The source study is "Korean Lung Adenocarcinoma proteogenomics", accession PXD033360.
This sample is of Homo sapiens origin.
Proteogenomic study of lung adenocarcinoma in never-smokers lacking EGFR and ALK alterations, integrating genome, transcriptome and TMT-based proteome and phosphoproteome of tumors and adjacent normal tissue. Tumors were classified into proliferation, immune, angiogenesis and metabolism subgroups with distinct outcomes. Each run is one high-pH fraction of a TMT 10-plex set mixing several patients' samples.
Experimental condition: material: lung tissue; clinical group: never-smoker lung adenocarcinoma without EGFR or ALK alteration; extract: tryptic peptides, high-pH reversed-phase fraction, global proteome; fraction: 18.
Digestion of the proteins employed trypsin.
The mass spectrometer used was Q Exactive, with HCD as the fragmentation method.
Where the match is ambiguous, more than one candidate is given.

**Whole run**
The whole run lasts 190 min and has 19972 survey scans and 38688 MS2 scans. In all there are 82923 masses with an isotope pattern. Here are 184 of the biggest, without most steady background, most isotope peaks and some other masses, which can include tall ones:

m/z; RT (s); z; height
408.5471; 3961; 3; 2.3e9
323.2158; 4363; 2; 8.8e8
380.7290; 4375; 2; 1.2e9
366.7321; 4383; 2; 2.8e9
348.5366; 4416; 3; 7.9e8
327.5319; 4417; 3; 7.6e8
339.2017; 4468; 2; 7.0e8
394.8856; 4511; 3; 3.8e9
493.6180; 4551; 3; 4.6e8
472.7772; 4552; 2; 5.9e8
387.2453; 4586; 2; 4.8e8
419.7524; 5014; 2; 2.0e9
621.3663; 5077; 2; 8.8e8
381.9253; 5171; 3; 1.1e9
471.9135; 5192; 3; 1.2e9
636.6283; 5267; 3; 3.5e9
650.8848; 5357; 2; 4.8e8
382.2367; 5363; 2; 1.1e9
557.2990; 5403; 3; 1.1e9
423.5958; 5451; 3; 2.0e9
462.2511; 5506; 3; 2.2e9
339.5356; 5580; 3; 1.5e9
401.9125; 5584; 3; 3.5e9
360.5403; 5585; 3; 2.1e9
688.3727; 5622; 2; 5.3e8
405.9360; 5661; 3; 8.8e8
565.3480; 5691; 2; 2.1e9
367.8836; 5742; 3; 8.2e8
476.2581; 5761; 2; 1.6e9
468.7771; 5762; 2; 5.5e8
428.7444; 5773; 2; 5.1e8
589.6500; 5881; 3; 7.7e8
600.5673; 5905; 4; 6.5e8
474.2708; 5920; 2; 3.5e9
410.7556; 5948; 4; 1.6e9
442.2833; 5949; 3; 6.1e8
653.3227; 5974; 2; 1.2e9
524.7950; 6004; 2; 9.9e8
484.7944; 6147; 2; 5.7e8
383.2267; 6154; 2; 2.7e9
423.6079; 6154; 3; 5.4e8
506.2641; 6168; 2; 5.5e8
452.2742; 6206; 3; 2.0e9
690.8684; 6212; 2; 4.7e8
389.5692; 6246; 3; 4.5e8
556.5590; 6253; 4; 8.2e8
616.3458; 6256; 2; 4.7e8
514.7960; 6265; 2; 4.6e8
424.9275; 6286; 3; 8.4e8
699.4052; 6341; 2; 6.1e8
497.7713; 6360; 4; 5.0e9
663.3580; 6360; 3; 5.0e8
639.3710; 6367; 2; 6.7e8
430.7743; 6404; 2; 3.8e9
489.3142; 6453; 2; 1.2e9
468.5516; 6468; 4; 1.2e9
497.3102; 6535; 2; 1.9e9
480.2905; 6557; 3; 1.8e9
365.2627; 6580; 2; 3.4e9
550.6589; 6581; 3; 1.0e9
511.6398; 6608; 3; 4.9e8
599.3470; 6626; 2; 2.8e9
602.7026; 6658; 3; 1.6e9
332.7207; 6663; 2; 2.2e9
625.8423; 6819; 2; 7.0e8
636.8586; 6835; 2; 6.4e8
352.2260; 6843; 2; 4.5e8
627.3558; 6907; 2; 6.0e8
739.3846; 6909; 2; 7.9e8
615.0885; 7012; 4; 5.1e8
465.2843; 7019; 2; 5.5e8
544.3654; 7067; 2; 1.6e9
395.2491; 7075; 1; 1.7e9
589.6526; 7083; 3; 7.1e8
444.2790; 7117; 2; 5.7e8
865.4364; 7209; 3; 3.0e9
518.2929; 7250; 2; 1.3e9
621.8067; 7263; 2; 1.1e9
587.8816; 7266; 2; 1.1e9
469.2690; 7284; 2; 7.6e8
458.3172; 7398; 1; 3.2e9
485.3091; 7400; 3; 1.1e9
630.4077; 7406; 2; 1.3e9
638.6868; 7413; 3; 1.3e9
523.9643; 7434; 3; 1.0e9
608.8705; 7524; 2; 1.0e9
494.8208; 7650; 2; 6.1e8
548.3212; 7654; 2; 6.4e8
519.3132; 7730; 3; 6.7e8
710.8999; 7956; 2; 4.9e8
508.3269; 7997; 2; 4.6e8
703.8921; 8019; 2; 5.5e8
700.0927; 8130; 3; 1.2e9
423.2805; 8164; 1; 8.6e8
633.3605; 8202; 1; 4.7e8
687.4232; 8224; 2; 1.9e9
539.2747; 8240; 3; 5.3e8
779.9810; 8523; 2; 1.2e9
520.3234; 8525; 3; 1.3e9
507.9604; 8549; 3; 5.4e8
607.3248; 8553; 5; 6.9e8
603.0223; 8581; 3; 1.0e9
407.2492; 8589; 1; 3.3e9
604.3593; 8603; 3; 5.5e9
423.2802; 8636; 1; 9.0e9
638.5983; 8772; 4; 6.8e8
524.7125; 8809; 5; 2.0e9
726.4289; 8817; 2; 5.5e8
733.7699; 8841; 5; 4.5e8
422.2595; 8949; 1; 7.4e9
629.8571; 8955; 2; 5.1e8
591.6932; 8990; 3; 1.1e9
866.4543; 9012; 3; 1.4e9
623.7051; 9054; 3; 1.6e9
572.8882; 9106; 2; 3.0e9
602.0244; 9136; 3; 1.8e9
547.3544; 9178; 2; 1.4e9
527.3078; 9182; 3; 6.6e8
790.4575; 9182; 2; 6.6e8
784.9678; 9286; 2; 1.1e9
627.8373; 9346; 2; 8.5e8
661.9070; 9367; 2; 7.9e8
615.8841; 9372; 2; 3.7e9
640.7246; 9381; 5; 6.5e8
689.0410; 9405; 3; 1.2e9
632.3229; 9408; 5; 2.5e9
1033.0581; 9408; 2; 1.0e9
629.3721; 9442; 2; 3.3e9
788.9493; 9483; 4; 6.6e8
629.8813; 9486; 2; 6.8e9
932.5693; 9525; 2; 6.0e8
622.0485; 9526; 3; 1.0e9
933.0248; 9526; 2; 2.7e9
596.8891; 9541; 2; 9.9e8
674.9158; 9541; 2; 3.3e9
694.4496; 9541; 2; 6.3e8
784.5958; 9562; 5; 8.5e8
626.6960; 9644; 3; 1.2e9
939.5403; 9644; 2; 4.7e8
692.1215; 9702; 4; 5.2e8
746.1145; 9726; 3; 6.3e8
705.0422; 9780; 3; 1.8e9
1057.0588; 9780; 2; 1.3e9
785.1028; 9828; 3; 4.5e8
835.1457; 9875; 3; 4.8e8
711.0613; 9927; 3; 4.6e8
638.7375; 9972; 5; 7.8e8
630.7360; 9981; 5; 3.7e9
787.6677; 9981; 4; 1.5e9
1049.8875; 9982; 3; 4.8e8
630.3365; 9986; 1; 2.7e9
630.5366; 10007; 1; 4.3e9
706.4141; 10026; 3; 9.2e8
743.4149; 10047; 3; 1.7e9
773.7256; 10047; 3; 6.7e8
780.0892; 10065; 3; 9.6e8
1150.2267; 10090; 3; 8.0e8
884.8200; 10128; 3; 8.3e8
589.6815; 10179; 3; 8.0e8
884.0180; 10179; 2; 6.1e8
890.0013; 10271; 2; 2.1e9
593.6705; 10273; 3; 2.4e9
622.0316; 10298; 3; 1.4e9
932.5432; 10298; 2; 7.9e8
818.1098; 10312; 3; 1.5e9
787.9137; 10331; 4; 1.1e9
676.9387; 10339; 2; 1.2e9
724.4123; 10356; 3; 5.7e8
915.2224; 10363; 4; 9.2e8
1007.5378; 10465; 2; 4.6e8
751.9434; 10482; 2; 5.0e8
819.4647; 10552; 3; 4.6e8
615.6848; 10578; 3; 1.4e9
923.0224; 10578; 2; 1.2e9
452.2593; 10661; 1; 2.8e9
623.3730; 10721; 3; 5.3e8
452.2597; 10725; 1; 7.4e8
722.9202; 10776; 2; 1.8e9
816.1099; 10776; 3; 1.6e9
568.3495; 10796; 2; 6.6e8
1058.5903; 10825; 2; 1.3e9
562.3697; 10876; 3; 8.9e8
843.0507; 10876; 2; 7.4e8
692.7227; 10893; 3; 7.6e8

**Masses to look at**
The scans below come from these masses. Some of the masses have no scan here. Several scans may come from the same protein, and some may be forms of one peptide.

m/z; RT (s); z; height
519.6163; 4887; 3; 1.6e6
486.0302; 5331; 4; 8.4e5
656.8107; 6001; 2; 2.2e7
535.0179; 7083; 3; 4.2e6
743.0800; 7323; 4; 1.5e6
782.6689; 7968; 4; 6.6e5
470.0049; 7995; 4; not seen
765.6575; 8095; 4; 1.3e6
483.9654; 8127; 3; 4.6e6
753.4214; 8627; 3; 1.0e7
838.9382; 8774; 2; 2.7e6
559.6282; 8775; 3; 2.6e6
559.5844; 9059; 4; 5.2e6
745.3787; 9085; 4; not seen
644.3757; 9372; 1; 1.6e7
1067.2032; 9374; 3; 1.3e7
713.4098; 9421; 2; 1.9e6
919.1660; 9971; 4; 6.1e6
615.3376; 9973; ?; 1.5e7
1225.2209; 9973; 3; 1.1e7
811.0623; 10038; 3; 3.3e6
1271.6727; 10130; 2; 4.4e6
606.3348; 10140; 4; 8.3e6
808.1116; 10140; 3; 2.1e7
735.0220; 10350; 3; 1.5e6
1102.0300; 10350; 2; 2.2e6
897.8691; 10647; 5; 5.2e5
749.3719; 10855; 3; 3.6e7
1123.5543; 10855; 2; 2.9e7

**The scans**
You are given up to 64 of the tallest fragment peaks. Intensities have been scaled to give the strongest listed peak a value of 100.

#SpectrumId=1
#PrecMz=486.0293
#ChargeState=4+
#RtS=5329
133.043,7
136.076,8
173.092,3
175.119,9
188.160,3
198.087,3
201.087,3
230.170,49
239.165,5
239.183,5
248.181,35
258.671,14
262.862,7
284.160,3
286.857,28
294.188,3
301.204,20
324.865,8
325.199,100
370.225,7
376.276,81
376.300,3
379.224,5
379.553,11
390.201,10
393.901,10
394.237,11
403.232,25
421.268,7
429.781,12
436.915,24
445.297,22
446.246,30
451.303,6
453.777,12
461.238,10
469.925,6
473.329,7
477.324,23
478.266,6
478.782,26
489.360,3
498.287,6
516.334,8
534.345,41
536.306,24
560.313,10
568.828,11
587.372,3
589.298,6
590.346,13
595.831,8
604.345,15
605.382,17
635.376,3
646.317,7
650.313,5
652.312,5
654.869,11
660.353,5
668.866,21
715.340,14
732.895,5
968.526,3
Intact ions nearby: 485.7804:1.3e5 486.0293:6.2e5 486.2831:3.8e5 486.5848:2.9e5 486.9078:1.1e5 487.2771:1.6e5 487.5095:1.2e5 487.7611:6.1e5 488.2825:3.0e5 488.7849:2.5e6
Peak identities:
376.28,y1
477.32,y2
239.17,y2++
534.35,y3
605.38,y4
403.23,y6++
968.53,y7
429.78,b3++
286.86,b3+++
325.20,b4+++
568.83,b5++
379.55,b5+++
604.35,b6++
668.87,b7++
446.25,b7+++
469.93,b8+++
732.90,b9++
516.33,y3-H2O
258.67,y3-H2O++
587.37,y4-H2O
294.19,y4-H2O++
421.27,b3-NH3++
478.78,b4-NH3++
560.31,b5-NH3++
595.83,b6-NH3++
660.35,b7-NH3++
173.09,AE-CO internal
201.09,AE internal
136.08,immonium Y
230.17,tag ion
Best hit: (tmt)-RK(tmt)DDYAEAGTK(tmt) 99%

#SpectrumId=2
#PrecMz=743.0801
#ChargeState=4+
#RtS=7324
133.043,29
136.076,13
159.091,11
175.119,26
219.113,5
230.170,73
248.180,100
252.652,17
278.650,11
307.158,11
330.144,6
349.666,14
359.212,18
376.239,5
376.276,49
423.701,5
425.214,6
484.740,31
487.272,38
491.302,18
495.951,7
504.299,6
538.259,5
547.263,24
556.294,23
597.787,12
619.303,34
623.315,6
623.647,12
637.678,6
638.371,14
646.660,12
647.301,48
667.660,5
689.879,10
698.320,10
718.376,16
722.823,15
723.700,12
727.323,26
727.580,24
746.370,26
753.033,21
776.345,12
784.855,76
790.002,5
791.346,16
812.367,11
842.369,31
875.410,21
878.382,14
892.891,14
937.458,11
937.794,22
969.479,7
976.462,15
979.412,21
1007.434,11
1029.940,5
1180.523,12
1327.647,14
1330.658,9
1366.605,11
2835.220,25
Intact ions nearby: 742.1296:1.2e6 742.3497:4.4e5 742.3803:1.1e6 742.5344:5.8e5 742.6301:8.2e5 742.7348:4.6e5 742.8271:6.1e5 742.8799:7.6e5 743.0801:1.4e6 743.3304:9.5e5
Peak identities:
175.12,y1
425.21,y3
349.67,y5++
812.37,y6
484.74,y7++
784.86,y12++
842.37,y13++
892.89,y14++
359.21,b1
487.27,b2
647.30,b3
746.37,b4
875.41,b5
1180.52,y9-NH3
1366.61,y10-NH3
776.35,y12-NH3++
619.30,a3
718.38,a4
133.04,immonium C(cam)
136.08,immonium Y
159.09,immonium W
230.17,tag ion
Best hit: (tmt)-EQC(cam)VEM(ox)YTDGQWNDRNC(cam)LYSR 90%

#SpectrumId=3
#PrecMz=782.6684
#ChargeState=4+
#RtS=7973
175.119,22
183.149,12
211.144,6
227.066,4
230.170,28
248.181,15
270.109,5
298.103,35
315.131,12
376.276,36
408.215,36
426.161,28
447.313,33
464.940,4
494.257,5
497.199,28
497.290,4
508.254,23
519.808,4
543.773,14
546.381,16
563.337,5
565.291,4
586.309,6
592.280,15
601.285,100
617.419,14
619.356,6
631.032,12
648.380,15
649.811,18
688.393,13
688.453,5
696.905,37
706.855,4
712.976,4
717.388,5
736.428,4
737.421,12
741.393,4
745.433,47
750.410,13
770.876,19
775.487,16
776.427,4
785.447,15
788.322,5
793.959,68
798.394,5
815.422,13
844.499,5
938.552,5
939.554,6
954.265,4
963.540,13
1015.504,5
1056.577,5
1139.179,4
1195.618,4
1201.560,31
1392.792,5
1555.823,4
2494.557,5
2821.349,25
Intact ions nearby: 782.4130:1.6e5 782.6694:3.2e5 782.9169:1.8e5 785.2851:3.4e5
Peak identities:
175.12,y1
648.38,y11++
696.91,y12++
464.94,y12+++
745.43,y13++
497.29,y13+++
793.96,y14++
963.54,y17++
1056.58,y19++
815.42,b6
408.22,b6++
1015.50,b8
508.25,b8++
543.77,b9++
1201.56,b10
601.29,b10++
649.81,b11++
770.88,b13++
688.39,y12-NH3++
736.43,y13-H2O++
785.45,y14-NH3++
798.39,b6-NH3
592.28,b10-H2O++
183.15,PL-CO internal
211.14,PL internal
315.13,EGAG internal
230.17,tag ion
Best hit: (tmt)-REGAGDAEADPLEPPPPQQQLGLSLRR picked at isotope +1 90%

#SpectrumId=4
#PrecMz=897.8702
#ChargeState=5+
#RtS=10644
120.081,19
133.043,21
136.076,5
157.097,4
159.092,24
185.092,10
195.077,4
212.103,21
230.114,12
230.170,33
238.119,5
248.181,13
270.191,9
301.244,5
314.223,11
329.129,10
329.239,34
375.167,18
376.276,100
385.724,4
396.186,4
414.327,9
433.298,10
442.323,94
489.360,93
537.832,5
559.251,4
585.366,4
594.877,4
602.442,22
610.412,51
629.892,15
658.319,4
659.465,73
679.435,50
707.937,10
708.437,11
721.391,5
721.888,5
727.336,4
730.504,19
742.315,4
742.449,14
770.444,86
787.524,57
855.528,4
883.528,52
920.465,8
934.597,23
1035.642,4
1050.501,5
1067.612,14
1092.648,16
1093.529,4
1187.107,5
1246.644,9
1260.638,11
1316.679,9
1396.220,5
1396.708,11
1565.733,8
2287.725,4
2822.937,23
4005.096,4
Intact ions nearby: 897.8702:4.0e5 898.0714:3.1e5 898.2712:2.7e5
Peak identities:
376.28,y1
489.36,y2
602.44,y3
659.47,y4
730.50,y5
787.52,y6
934.60,y7
1035.64,y8
329.24,b1
442.32,b2
610.41,b4
770.44,b5
883.53,b6
1067.61,b8
1316.68,b21++
537.83,y9-H2O++
301.24,a1
414.33,a2
742.45,a5
855.53,a6
157.10,PS-CO internal
185.09,PS internal
212.10,PN internal
230.11,TQ internal
329.13,PAC(cam) internal
375.17,PNY internal
396.19,PSPN internal
559.25,PSPNY internal
658.32,PSPNYV internal
120.08,immonium F
133.04,immonium C(cam)
136.08,immonium Y
159.09,immonium W
230.17,tag ion
Best hit: (tmt)-VIPAC(cam)LPSPNYVVADRTEC(cam)FITGWGETQGTFGAGLLK(tmt) picked at isotope +2 85%

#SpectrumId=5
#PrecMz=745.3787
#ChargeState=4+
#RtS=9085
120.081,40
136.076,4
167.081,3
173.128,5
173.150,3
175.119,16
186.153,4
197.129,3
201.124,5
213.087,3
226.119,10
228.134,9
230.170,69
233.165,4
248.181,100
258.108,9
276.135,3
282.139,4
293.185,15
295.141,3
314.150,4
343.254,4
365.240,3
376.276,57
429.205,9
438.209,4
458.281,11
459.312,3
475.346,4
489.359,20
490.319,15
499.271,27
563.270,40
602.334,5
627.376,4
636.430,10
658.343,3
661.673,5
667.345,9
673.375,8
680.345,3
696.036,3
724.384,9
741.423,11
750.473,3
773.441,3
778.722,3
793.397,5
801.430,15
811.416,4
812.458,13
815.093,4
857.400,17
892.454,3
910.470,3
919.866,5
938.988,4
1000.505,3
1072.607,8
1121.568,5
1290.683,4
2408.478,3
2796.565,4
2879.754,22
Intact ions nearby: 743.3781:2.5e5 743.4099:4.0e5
Peak identities:
376.28,y1
490.32,y2
627.38,y3
741.42,y4
812.46,y5
1072.61,y7
602.33,y8++
1290.68,y9
563.27,b3
499.27,b3-CH4SO
724.38,b5-CH4SO
811.42,b6-CH4SO
857.40,b6-H2O
120.08,immonium F
230.17,tag ion
Best hit: (tmt)-M(ox)ADPQSIQESQNLSMFLANHNK(tmt) picked at isotope +1 90%

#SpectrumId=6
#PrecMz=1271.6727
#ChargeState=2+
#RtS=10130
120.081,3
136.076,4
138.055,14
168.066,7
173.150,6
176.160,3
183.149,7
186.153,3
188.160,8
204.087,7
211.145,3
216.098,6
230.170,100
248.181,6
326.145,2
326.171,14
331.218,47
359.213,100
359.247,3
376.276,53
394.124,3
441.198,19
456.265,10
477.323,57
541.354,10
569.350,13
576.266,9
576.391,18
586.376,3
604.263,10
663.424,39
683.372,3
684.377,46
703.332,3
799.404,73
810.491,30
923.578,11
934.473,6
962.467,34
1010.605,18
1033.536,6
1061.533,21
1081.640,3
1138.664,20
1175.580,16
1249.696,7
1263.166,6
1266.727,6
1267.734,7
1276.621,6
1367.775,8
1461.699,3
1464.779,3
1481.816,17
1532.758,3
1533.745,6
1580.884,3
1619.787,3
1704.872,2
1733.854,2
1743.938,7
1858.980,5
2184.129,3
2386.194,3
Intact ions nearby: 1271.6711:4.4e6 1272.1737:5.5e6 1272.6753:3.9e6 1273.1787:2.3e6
Peak identities:
376.28,y1
477.32,y2
576.39,y3
663.42,y4
810.49,y5
923.58,y6
1010.61,y7
1081.64,y8
1138.66,y9
1266.73,y10
1367.78,y11
1481.82,y12
1580.88,y13
1743.94,y14
1858.98,y15
2184.13,y18
359.21,b1
456.27,b2
569.35,b3
684.38,b4
799.40,b5
962.47,b6
1061.53,b7
1175.58,b8
1276.62,b9
1461.70,b11
1619.79,b13
359.25,y1-NH3
1249.70,y10-NH3
1464.78,y12-NH3
331.22,a1
541.35,a3
934.47,a6
1033.54,a7
1263.17,parent-NH3++
183.15,PL-CO internal
211.15,PL internal
216.10,NT internal
326.17,PLD internal
394.12,DDY internal
441.20,PLDD internal
604.26,PLDDY internal
703.33,PLDDYV internal
120.08,immonium F
136.08,immonium Y
230.17,tag ion
1267.73,y10 13C
Best hit: (tmt)-EPLDDYVNTQGASLFSVTK(tmt) 99%

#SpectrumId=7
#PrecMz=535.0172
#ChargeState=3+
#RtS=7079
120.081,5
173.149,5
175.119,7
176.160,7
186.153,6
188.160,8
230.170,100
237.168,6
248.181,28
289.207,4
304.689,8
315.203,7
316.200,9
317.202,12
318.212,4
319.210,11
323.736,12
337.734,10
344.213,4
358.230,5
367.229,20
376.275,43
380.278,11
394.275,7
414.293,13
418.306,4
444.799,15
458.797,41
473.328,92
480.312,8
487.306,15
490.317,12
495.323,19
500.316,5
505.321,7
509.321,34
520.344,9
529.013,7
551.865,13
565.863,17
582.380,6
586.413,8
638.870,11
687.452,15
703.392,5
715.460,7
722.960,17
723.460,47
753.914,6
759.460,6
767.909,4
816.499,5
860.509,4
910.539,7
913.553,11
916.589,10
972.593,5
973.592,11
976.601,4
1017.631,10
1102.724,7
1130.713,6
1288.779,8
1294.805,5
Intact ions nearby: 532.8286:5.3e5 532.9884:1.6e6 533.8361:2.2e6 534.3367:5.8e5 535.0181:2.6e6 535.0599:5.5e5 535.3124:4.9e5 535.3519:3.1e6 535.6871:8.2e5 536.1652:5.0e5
Peak identities:
376.28,y1
473.33,y2
237.17,y2++
586.41,y3
816.50,y5
317.20,b1
337.73,b2++
394.28,b3++
916.59,b4
458.80,b4++
1017.63,b5
509.32,b5++
1130.71,b6
565.86,b6++
500.32,b5-H2O++
289.21,a1
1102.72,a6
529.01,parent-H2O+++
230.17,tag ion
Best hit: (tmt)-SK(tmt)LETLPK(tmt) 99%

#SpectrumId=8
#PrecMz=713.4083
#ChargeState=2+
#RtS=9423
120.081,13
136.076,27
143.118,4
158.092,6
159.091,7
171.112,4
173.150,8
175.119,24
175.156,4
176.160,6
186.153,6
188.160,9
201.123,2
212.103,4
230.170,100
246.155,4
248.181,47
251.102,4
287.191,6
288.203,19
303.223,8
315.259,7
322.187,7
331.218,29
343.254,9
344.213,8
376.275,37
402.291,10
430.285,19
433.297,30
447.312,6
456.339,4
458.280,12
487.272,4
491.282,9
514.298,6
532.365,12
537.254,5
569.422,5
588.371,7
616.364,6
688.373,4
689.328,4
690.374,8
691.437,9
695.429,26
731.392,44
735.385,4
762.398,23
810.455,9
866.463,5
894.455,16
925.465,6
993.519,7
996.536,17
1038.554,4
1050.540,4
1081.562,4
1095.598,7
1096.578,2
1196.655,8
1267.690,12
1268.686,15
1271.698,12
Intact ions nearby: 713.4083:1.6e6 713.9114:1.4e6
Peak identities:
376.28,y1
433.30,y2
532.37,y3
695.43,y4
810.46,y5
996.54,y6
1095.60,y7
331.22,b1
430.29,b2
616.36,b3
731.39,b4
894.46,b5
993.52,b6
1050.54,b7
303.22,a1
402.29,a2
588.37,a3
866.46,a5
136.08,immonium Y
159.09,immonium W
230.17,tag ion
Best hit: (tmt)-TVWDYVGK(tmt) 99%

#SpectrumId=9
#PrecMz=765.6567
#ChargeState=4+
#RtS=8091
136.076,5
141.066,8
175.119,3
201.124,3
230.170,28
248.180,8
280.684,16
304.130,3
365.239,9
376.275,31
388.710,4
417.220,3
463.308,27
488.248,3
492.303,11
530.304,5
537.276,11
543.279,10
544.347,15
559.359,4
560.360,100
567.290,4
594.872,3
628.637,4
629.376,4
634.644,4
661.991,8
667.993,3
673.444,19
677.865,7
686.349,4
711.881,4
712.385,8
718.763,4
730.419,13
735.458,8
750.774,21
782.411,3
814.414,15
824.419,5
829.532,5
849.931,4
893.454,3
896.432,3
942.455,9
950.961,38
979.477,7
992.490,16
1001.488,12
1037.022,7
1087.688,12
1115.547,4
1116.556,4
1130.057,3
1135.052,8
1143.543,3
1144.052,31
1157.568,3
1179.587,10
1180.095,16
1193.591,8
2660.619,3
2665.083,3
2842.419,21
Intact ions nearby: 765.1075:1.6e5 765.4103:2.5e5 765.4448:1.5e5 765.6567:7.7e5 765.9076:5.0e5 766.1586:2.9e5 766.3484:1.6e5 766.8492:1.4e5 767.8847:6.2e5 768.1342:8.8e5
Peak identities:
376.28,y1
463.31,y2
560.36,y3
280.68,y3++
673.44,y4
829.53,y6
677.87,b10++
814.41,b13++
543.28,b13+++
849.93,b14++
893.45,b15++
950.96,b16++
1001.49,b17++
667.99,b17+++
1115.55,b19++
1144.05,b20++
1193.59,b21++
942.46,b16-NH3++
992.49,b17-H2O++
1135.05,b20-H2O++
201.12,TV internal
230.17,tag ion
Best hit: (tmt)-RREEGPAETVGSEASDTVEGVLPSK(tmt) picked at isotope +1 99%

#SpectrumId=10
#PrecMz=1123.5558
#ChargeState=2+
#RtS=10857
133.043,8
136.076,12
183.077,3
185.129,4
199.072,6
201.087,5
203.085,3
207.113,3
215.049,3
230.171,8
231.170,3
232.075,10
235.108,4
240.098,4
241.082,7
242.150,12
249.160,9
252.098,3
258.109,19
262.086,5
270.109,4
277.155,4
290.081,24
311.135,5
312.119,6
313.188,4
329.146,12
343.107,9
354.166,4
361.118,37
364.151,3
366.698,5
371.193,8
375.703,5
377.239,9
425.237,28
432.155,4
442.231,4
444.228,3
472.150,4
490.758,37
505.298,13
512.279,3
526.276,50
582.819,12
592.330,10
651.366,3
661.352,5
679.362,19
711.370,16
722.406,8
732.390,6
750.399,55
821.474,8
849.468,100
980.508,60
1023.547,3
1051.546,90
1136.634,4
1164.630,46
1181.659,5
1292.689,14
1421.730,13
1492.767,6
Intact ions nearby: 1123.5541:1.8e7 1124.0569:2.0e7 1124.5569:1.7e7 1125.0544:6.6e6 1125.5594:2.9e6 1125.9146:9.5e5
Peak identities:
231.17,y2
377.24,b1
505.30,b2
592.33,b3
679.36,b4
750.40,b5
849.47,b6
980.51,b7
1051.55,b8
1164.63,b9
1292.69,b10
1421.73,b11
1492.77,b12
661.35,b4-H2O
732.39,b5-H2O
651.37,a4
722.41,a5
821.47,a6
1023.55,a8
1136.63,a9
183.08,EA-H2O internal
185.13,AL internal
201.09,EA internal
203.09,MA internal
207.11,AY-CO internal
232.08,AC(cam) internal
235.11,AY internal
240.10,QE-H2O internal
242.15,LQ internal
249.16,YL-CO internal
258.11,QE internal
262.09,C(cam)E-CO internal
277.16,YL internal
290.08,C(cam)E internal
311.14,QEA-H2O internal
313.19,ALQ internal
329.15,QEA internal
343.11,EAC(cam)-H2O internal
361.12,EAC(cam) internal
364.15,EAY internal
371.19,LQE internal
432.16,AC(cam)EA internal
442.23,ALQE internal
444.23,MALQ internal
133.04,immonium C(cam)
136.08,immonium Y
230.17,tag ion
Best hit: (tmt)-FQSSAVMALQEAC(cam)EAYLV 99%

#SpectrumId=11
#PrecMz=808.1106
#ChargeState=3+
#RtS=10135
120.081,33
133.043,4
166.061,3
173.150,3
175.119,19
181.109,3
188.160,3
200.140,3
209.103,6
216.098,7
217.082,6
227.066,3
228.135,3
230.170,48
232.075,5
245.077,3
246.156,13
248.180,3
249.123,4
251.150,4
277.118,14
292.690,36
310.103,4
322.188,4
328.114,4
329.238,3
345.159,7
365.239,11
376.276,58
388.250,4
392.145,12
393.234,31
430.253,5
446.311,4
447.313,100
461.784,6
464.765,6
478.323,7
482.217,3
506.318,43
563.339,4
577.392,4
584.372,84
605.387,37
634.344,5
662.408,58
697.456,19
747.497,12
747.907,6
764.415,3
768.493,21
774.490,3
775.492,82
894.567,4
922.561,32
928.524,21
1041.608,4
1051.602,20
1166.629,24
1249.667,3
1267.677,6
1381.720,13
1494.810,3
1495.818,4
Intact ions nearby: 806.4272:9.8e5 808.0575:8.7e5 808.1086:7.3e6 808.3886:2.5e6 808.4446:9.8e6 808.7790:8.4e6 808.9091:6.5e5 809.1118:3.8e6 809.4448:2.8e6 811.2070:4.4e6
Peak identities:
376.28,y1
447.31,y2
584.37,y3
292.69,y3++
697.46,y4
768.49,y5
928.52,y6
464.77,y6++
1041.61,y7
393.23,b1
506.32,b2
605.39,b3
662.41,b4
775.49,b5
922.56,b6
1051.60,b7
1166.63,b8
1267.68,b9
1381.72,b10
1494.81,b11
1249.67,b9-H2O
365.24,a1
478.32,a2
577.39,a3
747.50,a5
894.57,a6
181.11,HA-CO internal
200.14,NL-CO internal
209.10,HA internal
216.10,TN internal
217.08,DT internal
227.07,ED-H2O internal
228.14,NL internal
232.08,C(cam)A internal
245.08,ED internal
249.12,FE-CO internal
251.15,IH internal
277.12,FE internal
322.19,AIH internal
345.16,LC(cam)A internal
392.15,FED internal
482.22,C(cam)AIH internal
120.08,immonium F
133.04,immonium C(cam)
230.17,tag ion
1495.82,b11 13C
Best hit: (tmt)-YLVGLFEDTNLC(cam)AIHAK(tmt) 99%

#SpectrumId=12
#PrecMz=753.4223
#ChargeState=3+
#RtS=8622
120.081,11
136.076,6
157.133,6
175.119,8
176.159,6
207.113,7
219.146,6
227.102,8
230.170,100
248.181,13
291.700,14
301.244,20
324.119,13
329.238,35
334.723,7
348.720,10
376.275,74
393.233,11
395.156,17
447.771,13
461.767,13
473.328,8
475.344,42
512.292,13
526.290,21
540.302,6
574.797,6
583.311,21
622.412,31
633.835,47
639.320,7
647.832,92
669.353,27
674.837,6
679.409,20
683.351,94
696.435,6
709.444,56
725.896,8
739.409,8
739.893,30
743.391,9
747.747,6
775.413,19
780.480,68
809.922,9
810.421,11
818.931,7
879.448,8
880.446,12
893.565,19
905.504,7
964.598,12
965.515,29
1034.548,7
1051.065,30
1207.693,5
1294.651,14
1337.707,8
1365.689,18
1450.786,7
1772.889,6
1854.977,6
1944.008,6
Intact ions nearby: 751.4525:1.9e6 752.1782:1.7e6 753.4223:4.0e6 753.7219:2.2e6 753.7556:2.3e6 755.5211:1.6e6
Peak identities:
376.28,y1
475.34,y2
622.41,y3
709.44,y4
780.48,y5
893.57,y6
964.60,y7
1207.69,y9
965.52,y15++
329.24,b1
291.70,b3++
696.44,b4
348.72,b4++
461.77,b6++
526.29,b7++
583.31,b8++
1294.65,b9
647.83,b9++
1365.69,b10
683.35,b10++
739.89,b11++
775.41,b12++
818.93,b13++
679.41,b4-NH3
905.50,b6-NH3
1034.55,b7-NH3
574.80,b8-NH3++
639.32,b9-NH3++
674.84,b10-NH3++
809.92,b13-H2O++
810.42,b13-NH3++
301.24,a1
1337.71,a10
747.75,parent-NH3+++
227.10,PE internal
120.08,immonium F
230.17,tag ion
Best hit: (tmt)-VPRNPEENEAIASFVK(tmt) 99%

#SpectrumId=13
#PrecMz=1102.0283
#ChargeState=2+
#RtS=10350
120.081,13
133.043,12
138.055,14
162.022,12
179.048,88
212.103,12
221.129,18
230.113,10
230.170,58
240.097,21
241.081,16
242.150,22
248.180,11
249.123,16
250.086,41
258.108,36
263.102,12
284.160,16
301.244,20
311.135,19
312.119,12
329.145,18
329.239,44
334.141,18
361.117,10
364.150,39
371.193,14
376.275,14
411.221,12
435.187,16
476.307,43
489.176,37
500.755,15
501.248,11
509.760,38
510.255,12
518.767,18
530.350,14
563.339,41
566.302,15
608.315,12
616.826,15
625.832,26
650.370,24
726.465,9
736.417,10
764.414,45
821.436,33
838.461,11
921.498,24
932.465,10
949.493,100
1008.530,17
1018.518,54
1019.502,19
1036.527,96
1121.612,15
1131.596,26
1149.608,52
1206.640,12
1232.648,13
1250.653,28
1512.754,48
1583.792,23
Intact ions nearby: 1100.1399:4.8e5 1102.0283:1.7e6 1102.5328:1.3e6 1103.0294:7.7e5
Peak identities:
179.05,y1
250.09,y2
329.24,b1
476.31,b2
563.34,b3
650.37,b4
764.41,b5
821.44,b6
949.49,b7
1036.53,b8
1149.61,b9
1250.65,b10
1512.75,b12
1583.79,b13
361.12,y3-H2O
489.18,y4-H2O
932.47,b7-NH3
1018.52,b8-H2O
1019.50,b8-NH3
1131.60,b9-H2O
1232.65,b10-H2O
301.24,a1
736.42,a5
921.50,a7
1008.53,a8
1121.61,a9
221.13,TF-CO internal
230.11,QE-CO internal
240.10,QE-H2O internal
242.15,IQ internal
249.12,TF internal
258.11,QE internal
263.10,FD internal
311.14,QEA-H2O internal
329.15,QEA internal
334.14,FDA internal
364.15,TFD internal
371.19,IQE internal
435.19,TFDA internal
120.08,immonium F
133.04,immonium C(cam)
230.17,tag ion
Best hit: (tmt)-VFSSNGQSITFDAIQEAC(cam) 99%

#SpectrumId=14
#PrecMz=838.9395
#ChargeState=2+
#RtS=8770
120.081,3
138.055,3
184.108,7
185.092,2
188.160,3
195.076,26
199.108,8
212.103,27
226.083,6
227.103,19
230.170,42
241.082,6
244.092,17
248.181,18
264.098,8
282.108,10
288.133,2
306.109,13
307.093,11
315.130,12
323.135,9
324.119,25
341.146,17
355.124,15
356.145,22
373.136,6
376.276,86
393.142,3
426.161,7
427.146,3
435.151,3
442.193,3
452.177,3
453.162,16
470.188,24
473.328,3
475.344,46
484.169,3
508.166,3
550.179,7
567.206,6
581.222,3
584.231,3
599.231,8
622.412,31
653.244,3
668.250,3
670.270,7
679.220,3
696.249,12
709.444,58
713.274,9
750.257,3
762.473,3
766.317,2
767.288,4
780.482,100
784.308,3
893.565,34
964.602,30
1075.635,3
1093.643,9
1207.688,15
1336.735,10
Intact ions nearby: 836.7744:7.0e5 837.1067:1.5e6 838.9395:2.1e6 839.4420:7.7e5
Relative to scan 12, this peptide measures about 581.38 Da lighter. The peaks in common include that scan's y1, y2, y3, y4, y5, y6, y7 and y9. Moved by the same mass: scan 12's b9 to 713.27 (b6 here), b10 to 784.31 (b7 here).
Peak identities:
376.28,y1
475.34,y2
622.41,y3
709.44,y4
780.48,y5
893.57,y6
964.60,y7
1093.64,y8
1207.69,y9
1336.74,y10
212.10,b2
341.15,b3
470.19,b4
584.23,b5
713.27,b6
784.31,b7
762.47,y5-H2O
1075.64,y8-H2O
195.08,b2-NH3
323.14,b3-H2O
324.12,b3-NH3
452.18,b4-H2O
453.16,b4-NH3
567.21,b5-NH3
696.25,b6-NH3
767.29,b7-NH3
184.11,a2
442.19,a4
199.11,PE-CO internal
226.08,EN-H2O internal
227.10,PE internal
244.09,EN internal
315.13,NEA internal
355.12,EEN-H2O internal
356.15,PEE internal
373.14,EEN internal
599.23,PEENE internal
670.27,PEENEA internal
120.08,immonium F
230.17,tag ion
Best hit: NPEENEAIASFVK(tmt) 99%

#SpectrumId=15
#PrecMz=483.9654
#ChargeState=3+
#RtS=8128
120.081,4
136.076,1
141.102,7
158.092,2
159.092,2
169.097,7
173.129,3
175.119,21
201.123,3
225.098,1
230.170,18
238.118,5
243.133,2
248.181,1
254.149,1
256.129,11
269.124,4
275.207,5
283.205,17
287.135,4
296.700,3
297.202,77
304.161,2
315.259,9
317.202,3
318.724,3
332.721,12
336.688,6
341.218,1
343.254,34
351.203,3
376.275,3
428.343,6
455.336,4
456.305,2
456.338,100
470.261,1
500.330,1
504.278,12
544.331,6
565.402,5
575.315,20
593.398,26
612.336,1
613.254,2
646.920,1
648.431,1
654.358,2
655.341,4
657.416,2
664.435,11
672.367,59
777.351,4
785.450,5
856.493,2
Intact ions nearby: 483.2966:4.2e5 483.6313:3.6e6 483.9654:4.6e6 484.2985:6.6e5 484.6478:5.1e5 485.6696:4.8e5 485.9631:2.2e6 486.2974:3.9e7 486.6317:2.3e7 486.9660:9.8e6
Peak identities: no assignments
Best hit: no peptide assigned

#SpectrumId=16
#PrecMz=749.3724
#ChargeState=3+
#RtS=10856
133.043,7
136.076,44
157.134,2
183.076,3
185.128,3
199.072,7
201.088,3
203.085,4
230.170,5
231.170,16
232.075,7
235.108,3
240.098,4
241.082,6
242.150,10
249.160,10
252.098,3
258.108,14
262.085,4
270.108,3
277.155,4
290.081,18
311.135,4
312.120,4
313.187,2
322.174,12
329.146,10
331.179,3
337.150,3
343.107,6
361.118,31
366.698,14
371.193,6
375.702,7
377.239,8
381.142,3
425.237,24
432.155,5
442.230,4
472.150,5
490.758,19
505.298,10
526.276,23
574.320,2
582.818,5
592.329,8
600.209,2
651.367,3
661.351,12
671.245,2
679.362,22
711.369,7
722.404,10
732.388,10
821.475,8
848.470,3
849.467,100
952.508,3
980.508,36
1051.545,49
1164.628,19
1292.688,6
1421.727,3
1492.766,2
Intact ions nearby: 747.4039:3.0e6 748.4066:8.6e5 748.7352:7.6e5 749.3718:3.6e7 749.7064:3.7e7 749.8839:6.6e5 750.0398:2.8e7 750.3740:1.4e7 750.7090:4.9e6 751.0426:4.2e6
Same neutral mass as scan 10, at another charge and at about the same time. Shared peaks include that scan's b6, b7, b8, b9, b10, b11, b12 and y2.
Peak identities:
231.17,y2
377.24,b1
505.30,b2
592.33,b3
679.36,b4
849.47,b6
980.51,b7
1051.55,b8
1164.63,b9
1292.69,b10
1421.73,b11
1492.77,b12
574.32,b3-H2O
661.35,b4-H2O
732.39,b5-H2O
651.37,a4
821.48,a6
952.51,a7
157.13,AL-CO internal
183.08,EA-H2O internal
185.13,AL internal
201.09,EA internal
203.09,MA internal
232.08,AC(cam) internal
235.11,AY internal
240.10,QE-H2O internal
242.15,LQ internal
249.16,YL-CO internal
258.11,QE internal
262.09,C(cam)E-CO internal
277.16,YL internal
290.08,C(cam)E internal
311.14,QEA-H2O internal
313.19,ALQ internal
329.15,QEA internal
343.11,EAC(cam)-H2O internal
361.12,EAC(cam) internal
371.19,LQE internal
432.16,AC(cam)EA internal
442.23,ALQE internal
133.04,immonium C(cam)
136.08,immonium Y
230.17,tag ion
Best hit: (tmt)-FQSSAVMALQEAC(cam)EAYLV 99%

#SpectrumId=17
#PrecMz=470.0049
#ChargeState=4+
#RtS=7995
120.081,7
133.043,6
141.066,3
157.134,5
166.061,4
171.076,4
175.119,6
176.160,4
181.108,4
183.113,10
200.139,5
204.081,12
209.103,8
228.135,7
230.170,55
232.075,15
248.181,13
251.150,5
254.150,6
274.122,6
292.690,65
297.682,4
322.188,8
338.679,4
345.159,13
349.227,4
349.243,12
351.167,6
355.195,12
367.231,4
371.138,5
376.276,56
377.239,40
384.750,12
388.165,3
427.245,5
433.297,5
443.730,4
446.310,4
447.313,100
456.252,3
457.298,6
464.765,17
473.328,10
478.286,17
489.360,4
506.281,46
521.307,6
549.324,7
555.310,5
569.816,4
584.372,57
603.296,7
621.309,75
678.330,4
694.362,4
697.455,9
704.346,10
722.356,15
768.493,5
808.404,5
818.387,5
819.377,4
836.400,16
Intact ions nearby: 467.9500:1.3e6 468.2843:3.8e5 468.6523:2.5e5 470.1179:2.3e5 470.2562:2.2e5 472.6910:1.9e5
Compared with scan 11, this peptide measures about 545.32 Da lighter. Recurring here: scan 11's y1, y2, y3, y3++, y4, y5 and y6++. Moved by the same mass: scan 11's b6 to 377.24 (b1 here), b7 to 506.28 (b2 here), b8 to 621.31 (b3 here), b9 to 722.36 (b4 here), b10 to 836.40 (b5 here).
Peak identities:
376.28,y1
447.31,y2
584.37,y3
292.69,y3++
697.46,y4
768.49,y5
384.75,y5++
464.77,y6++
521.31,y7++
377.24,b1
506.28,b2
621.31,b3
722.36,b4
836.40,b5
456.25,y6-NH3++
569.82,y8-NH3++
603.30,b3-H2O
704.35,b4-H2O
818.39,b5-H2O
819.38,b5-NH3
349.24,a1
478.29,a2
694.36,a4
808.40,a5
181.11,HA-CO internal
200.14,NL-CO internal
204.08,C(cam)A-CO internal
209.10,HA internal
228.14,NL internal
232.08,C(cam)A internal
251.15,IH internal
274.12,LC(cam) internal
322.19,AIH internal
345.16,LC(cam)A internal
388.17,NLC(cam) internal
120.08,immonium F
133.04,immonium C(cam)
230.17,tag ion
Best hit: (tmt)-FEDTNLC(cam)AIHAK(tmt) 99%

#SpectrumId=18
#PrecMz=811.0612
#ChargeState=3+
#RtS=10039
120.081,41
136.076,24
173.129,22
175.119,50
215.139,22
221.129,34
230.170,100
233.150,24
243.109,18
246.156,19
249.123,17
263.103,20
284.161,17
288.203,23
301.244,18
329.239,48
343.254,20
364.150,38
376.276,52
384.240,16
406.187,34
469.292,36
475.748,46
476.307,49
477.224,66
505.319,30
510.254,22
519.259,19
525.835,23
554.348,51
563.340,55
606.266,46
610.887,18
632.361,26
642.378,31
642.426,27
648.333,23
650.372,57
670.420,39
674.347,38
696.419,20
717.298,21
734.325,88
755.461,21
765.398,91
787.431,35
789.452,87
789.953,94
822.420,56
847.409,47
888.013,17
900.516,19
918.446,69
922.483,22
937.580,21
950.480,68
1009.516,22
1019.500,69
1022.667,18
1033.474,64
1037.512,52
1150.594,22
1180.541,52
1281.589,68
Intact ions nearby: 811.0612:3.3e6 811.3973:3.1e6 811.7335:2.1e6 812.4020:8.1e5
Compared with scan 13, this peptide measures about 228.12 Da heavier. The peaks in common include scan 13's b1, b2, b3 and b4.
Peak identities:
175.12,y1
246.16,y2
406.19,y3
477.22,y4
606.27,y5
734.33,y6
847.41,y7
918.45,y8
1033.47,y9
1180.54,y10
1281.59,y11
329.24,b1
476.31,b2
563.34,b3
650.37,b4
765.40,b5
822.42,b6
950.48,b7
1037.51,b8
1150.59,b9
717.30,y6-NH3
632.36,b4-H2O
1019.50,b8-H2O
301.24,a1
922.48,a7
1009.52,a8
215.14,IT internal
221.13,TF-CO internal
249.12,TF internal
263.10,FD internal
364.15,TFD internal
120.08,immonium F
230.17,tag ion
Best hit: (tmt)-VFSSN(deam)GQSITFDAIQEAC(cam)AR 99%

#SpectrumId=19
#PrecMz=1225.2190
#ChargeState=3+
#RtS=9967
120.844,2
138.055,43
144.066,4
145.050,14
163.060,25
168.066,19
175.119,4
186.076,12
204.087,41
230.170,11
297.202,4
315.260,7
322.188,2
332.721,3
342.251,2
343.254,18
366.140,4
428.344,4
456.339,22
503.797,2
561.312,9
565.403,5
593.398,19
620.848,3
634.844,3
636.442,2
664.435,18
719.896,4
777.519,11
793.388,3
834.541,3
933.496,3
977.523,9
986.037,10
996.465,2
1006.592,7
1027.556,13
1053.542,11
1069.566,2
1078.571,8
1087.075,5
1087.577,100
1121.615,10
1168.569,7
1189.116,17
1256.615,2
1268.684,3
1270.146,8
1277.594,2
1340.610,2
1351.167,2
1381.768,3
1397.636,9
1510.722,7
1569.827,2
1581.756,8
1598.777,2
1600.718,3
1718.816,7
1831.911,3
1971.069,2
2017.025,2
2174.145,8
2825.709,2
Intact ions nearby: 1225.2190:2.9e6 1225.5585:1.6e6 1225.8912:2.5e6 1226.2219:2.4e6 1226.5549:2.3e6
Peak identities:
175.12,y1
343.25,b1
456.34,b2
593.40,b3
297.20,b3++
664.44,b4
332.72,b4++
777.52,b5
834.54,b6
1006.59,b8
503.80,b8++
1121.62,b9
561.31,b9++
1268.68,b10
634.84,b10++
1381.77,b11
719.90,b12++
1569.83,b13
315.26,a1
428.34,a2
565.40,a3
636.44,a4
138.06,oxonium HexNAc fragment
144.07,oxonium HexNAc fragment
168.07,oxonium HexNAc-2H2O
186.08,oxonium HexNAc-H2O
204.09,oxonium HexNAc
366.14,oxonium HexHexNAc
986.04,Y0++
1087.58,Y1++
1189.12,Y2++
1270.15,Y3++
1351.17,Y4++
1971.07,Y0
2174.15,Y1
322.19,LHA internal
230.17,tag ion
Best hit: (tmt)-LLHALGGDDFLGMLN(HexNAc2Hex8)R 90%

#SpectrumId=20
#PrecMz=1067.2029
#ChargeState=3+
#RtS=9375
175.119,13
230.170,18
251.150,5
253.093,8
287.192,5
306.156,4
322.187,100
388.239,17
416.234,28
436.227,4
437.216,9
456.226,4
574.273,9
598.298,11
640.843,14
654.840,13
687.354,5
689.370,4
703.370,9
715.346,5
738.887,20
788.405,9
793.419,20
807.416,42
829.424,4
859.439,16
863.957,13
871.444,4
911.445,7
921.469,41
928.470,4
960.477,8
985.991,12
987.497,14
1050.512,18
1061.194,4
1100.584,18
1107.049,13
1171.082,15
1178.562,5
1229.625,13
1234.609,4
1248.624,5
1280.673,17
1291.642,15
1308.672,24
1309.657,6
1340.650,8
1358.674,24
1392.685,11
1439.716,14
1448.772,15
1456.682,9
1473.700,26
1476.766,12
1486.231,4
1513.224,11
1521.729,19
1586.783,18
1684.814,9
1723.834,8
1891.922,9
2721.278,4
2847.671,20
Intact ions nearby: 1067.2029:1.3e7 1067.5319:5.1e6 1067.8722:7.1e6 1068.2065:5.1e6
Peak identities:
175.12,y1
322.19,y2
437.22,y3
574.27,y4
687.35,y5
788.41,y6
859.44,y7
987.50,y8
1100.58,y9
1229.63,y10
1358.67,y11
1473.70,y12
1586.78,y13
1723.83,y14
1891.92,y16
1392.69,y25++
287.19,b1
416.23,b2
715.35,b5
871.44,b6
436.23,b6++
928.47,b7
598.30,b10++
1308.67,b11
654.84,b11++
703.37,b12++
1476.77,b13
738.89,b13++
807.42,b14++
863.96,b15++
921.47,b16++
985.99,b17++
1050.51,b18++
1107.05,b19++
1171.08,b20++
1439.72,b25++
1340.65,y11-H2O
1456.68,y12-NH3
1234.61,y22-NH3++
911.45,b7-NH3
456.23,b7-NH3++
1178.56,b10-NH3
1291.64,b11-NH3
1248.62,b22-NH3++
388.24,a2
1280.67,a11
1448.77,a13
1061.19,parent-H2O+++
251.15,HL internal
253.09,HD internal
306.16,PAH internal
230.17,tag ion
Best hit: (tmt)-GEP(ox)GERGPP(ox)GLPAHLDEELQATLHDFR 70%

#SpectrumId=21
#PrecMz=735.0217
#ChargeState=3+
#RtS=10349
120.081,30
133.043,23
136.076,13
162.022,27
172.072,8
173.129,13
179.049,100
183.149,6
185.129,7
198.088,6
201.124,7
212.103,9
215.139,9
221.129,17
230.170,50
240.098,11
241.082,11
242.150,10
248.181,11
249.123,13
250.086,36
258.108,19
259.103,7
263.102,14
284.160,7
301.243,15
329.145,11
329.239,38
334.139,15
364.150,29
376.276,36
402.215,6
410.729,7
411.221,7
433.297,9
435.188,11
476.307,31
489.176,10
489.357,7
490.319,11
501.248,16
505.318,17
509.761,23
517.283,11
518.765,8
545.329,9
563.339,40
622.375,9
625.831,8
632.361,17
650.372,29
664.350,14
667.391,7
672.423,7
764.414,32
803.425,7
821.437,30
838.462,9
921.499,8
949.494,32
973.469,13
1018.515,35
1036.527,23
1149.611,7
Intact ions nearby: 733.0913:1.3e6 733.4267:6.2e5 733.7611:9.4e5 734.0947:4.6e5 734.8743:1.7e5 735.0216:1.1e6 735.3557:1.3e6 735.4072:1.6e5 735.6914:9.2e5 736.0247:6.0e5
The same neutral mass as scan 13, in a different charge state and at about the same time. Recurring here: that scan's b4, b5, b6, b7, b8, b9, y1 and y2.
Peak identities:
179.05,y1
250.09,y2
329.24,b1
476.31,b2
563.34,b3
650.37,b4
764.41,b5
821.44,b6
949.49,b7
1036.53,b8
1149.61,b9
489.18,y4-H2O
545.33,b3-H2O
632.36,b4-H2O
803.43,b6-H2O
1018.52,b8-H2O
301.24,a1
622.38,a4
921.50,a7
172.07,NG internal
173.13,SI-CO internal
185.13,AI internal
201.12,SI internal
215.14,IT internal
221.13,TF-CO internal
240.10,QE-H2O internal
242.15,IQ internal
249.12,TF internal
258.11,QE internal
259.10,SNG internal
263.10,FD internal
329.15,QEA internal
334.14,FDA internal
364.15,TFD internal
435.19,TFDA internal
120.08,immonium F
133.04,immonium C(cam)
230.17,tag ion
Best hit: (tmt)-VFSSNGQSITFDAIQEAC(cam) 99%

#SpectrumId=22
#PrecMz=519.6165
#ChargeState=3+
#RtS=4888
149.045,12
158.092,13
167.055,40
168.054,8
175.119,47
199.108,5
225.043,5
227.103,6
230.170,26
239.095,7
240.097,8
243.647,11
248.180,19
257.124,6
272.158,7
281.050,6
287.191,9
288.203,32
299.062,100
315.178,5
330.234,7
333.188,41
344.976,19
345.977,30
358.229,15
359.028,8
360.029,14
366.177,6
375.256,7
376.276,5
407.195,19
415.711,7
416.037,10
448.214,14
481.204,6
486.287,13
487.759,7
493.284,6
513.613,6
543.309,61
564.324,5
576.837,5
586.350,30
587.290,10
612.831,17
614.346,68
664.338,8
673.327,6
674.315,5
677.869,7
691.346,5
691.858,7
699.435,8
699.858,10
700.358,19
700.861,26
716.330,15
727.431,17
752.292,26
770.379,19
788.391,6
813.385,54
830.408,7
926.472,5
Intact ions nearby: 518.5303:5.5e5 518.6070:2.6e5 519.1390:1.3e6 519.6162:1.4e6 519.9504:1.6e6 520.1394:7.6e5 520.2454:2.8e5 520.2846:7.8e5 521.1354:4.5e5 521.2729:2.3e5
Peak identities:
175.12,y1
333.19,y3
448.21,y4
830.41,y7
415.71,y7++
287.19,b1
358.23,b2
486.29,b3
543.31,b4
614.35,b5
727.43,b6
612.83,b10++
691.86,b12++
158.09,y1-NH3
315.18,y3-H2O
587.29,y5-NH3
716.33,y6-NH3
813.39,y7-NH3
407.20,y7-NH3++
926.47,y8-NH3
330.23,a2
586.35,a5
699.44,a6
513.61,parent-H2O+++
199.11,PE-CO internal
227.10,PE internal
257.12,AQG internal
230.17,tag ion
Best hit: (tmt)-GAQGALPERDASR 99%

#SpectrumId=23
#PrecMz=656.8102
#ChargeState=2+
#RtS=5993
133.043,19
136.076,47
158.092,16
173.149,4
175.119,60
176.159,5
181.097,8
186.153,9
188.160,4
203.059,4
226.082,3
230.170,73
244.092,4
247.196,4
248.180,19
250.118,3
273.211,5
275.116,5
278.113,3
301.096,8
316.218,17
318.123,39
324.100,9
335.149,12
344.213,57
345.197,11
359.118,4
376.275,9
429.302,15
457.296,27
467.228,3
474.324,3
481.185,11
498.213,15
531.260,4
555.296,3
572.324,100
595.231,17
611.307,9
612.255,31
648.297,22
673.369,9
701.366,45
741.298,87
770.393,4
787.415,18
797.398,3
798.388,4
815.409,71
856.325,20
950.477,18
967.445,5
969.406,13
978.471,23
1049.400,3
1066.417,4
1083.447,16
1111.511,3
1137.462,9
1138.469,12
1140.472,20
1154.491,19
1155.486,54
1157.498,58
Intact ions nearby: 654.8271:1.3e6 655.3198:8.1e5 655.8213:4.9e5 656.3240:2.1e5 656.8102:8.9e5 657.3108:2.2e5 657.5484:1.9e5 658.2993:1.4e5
Peak identities:
175.12,y1
335.15,y2
498.21,y3
612.26,y4
741.30,y5
856.33,y6
969.41,y7
344.21,b1
457.30,b2
572.32,b3
701.37,b4
815.41,b5
978.47,b6
158.09,y1-NH3
318.12,y2-NH3
481.19,y3-NH3
595.23,y4-NH3
555.30,b3-NH3
797.40,b5-H2O
798.39,b5-NH3
316.22,a1
429.30,a2
673.37,a4
787.42,a5
950.48,a6
648.30,parent-NH3++
226.08,EN-H2O internal
244.09,EN internal
250.12,NY-CO internal
278.11,NY internal
324.10,YC(cam) internal
359.12,DEN internal
133.04,immonium C(cam)
136.08,immonium Y
230.17,tag ion
Best hit: (tmt)-NLDENYC(cam)R 99%

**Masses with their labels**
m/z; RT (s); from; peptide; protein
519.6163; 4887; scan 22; (tmt)-GAQGALPERDASR; DIDO1
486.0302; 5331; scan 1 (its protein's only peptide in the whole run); (tmt)-RK(tmt)DDYAEAGTK(tmt); FLRT3 (rests on one peptide)
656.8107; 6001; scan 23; (tmt)-NLDENYC(cam)R; PLG
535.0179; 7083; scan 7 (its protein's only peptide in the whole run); (tmt)-SK(tmt)LETLPK(tmt); GCC2 (rests on one peptide)
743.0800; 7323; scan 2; (tmt)-EQC(cam)VEM(ox)YTDGQWNDRNC(cam)LYSR; SFTPA1 (or a close relative)
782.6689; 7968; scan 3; (tmt)-REGAGDAEADPLEPPPPQQQLGLSLRR picked at isotope +1; DIDO1
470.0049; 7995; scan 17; (tmt)-FEDTNLC(cam)AIHAK(tmt); H3C1 (or a close relative)
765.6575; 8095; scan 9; (tmt)-RREEGPAETVGSEASDTVEGVLPSK(tmt) picked at isotope +1; DIDO1
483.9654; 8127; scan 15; no label; -
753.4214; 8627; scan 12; (tmt)-VPRNPEENEAIASFVK(tmt); SFTPA1 (or a close relative)
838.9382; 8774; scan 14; NPEENEAIASFVK(tmt); SFTPA1 (or a close relative)
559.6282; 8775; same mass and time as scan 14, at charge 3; NPEENEAIASFVK(tmt); SFTPA1 (or a close relative)
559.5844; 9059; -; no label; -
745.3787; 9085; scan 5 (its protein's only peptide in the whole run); (tmt)-M(ox)ADPQSIQESQNLSMFLANHNK(tmt) picked at isotope +1; CYFIP1 (rests on one peptide)
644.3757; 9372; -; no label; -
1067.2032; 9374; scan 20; (tmt)-GEP(ox)GERGPP(ox)GLPAHLDEELQATLHDFR (uncertain); SFTPA1, if the peptide is right
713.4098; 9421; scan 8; (tmt)-TVWDYVGK(tmt); DIDO1
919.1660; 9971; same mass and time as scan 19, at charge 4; (tmt)-LLHALGGDDFLGMLN(HexNAc2Hex8)R; PCYOX1
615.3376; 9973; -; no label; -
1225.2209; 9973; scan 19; (tmt)-LLHALGGDDFLGMLN(HexNAc2Hex8)R; PCYOX1
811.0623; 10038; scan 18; (tmt)-VFSSN(deam)GQSITFDAIQEAC(cam)AR; SFTPA1 (or a close relative)
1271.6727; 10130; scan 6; (tmt)-EPLDDYVNTQGASLFSVTK(tmt); PLG
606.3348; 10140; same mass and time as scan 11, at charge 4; (tmt)-YLVGLFEDTNLC(cam)AIHAK(tmt); H3C1 (or a close relative)
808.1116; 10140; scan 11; (tmt)-YLVGLFEDTNLC(cam)AIHAK(tmt); H3C1 (or a close relative)
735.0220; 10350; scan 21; (tmt)-VFSSNGQSITFDAIQEAC(cam); SFTPA1 (or a close relative)
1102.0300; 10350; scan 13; (tmt)-VFSSNGQSITFDAIQEAC(cam); SFTPA1 (or a close relative)
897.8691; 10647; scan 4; (tmt)-VIPAC(cam)LPSPNYVVADRTEC(cam)FITGWGETQGTFGAGLLK(tmt) picked at isotope +2; PLG
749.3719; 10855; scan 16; (tmt)-FQSSAVMALQEAC(cam)EAYLV; H3C1
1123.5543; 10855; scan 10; (tmt)-FQSSAVMALQEAC(cam)EAYLV; H3C1

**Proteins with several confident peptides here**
- Scans 2, 12, 13, 14, 18 and 21: 5 peptides of Pulmonary surfactant-associated protein A1 (SFTPA1, Q8IWL2). These scans cover residues 138-157, 164-179 and 222-242 of its 248 residues. Each could also come from a close relative. Scan 20 may belong here too.
- Scans 3, 8, 9 and 22: 4 peptides of Death-inducer obliterator 1 (DIDO1, Q9BTC0). These scans cover residues 37-63, 192-216, 1101-1108 and 1585-1597 of its 2240 residues.
- Scans 4, 6 and 23: 3 peptides of Plasminogen (PLG, P00747). These scans cover residues 20-38, 318-325 and 681-717 of its 810 residues.
- Scans 10, 11, 16 and 17: 3 peptides of Histone H3.1 (H3C1, P68431). These scans cover residues 85-116 of its 136 residues. 2 of the peptides could also come from a close relative.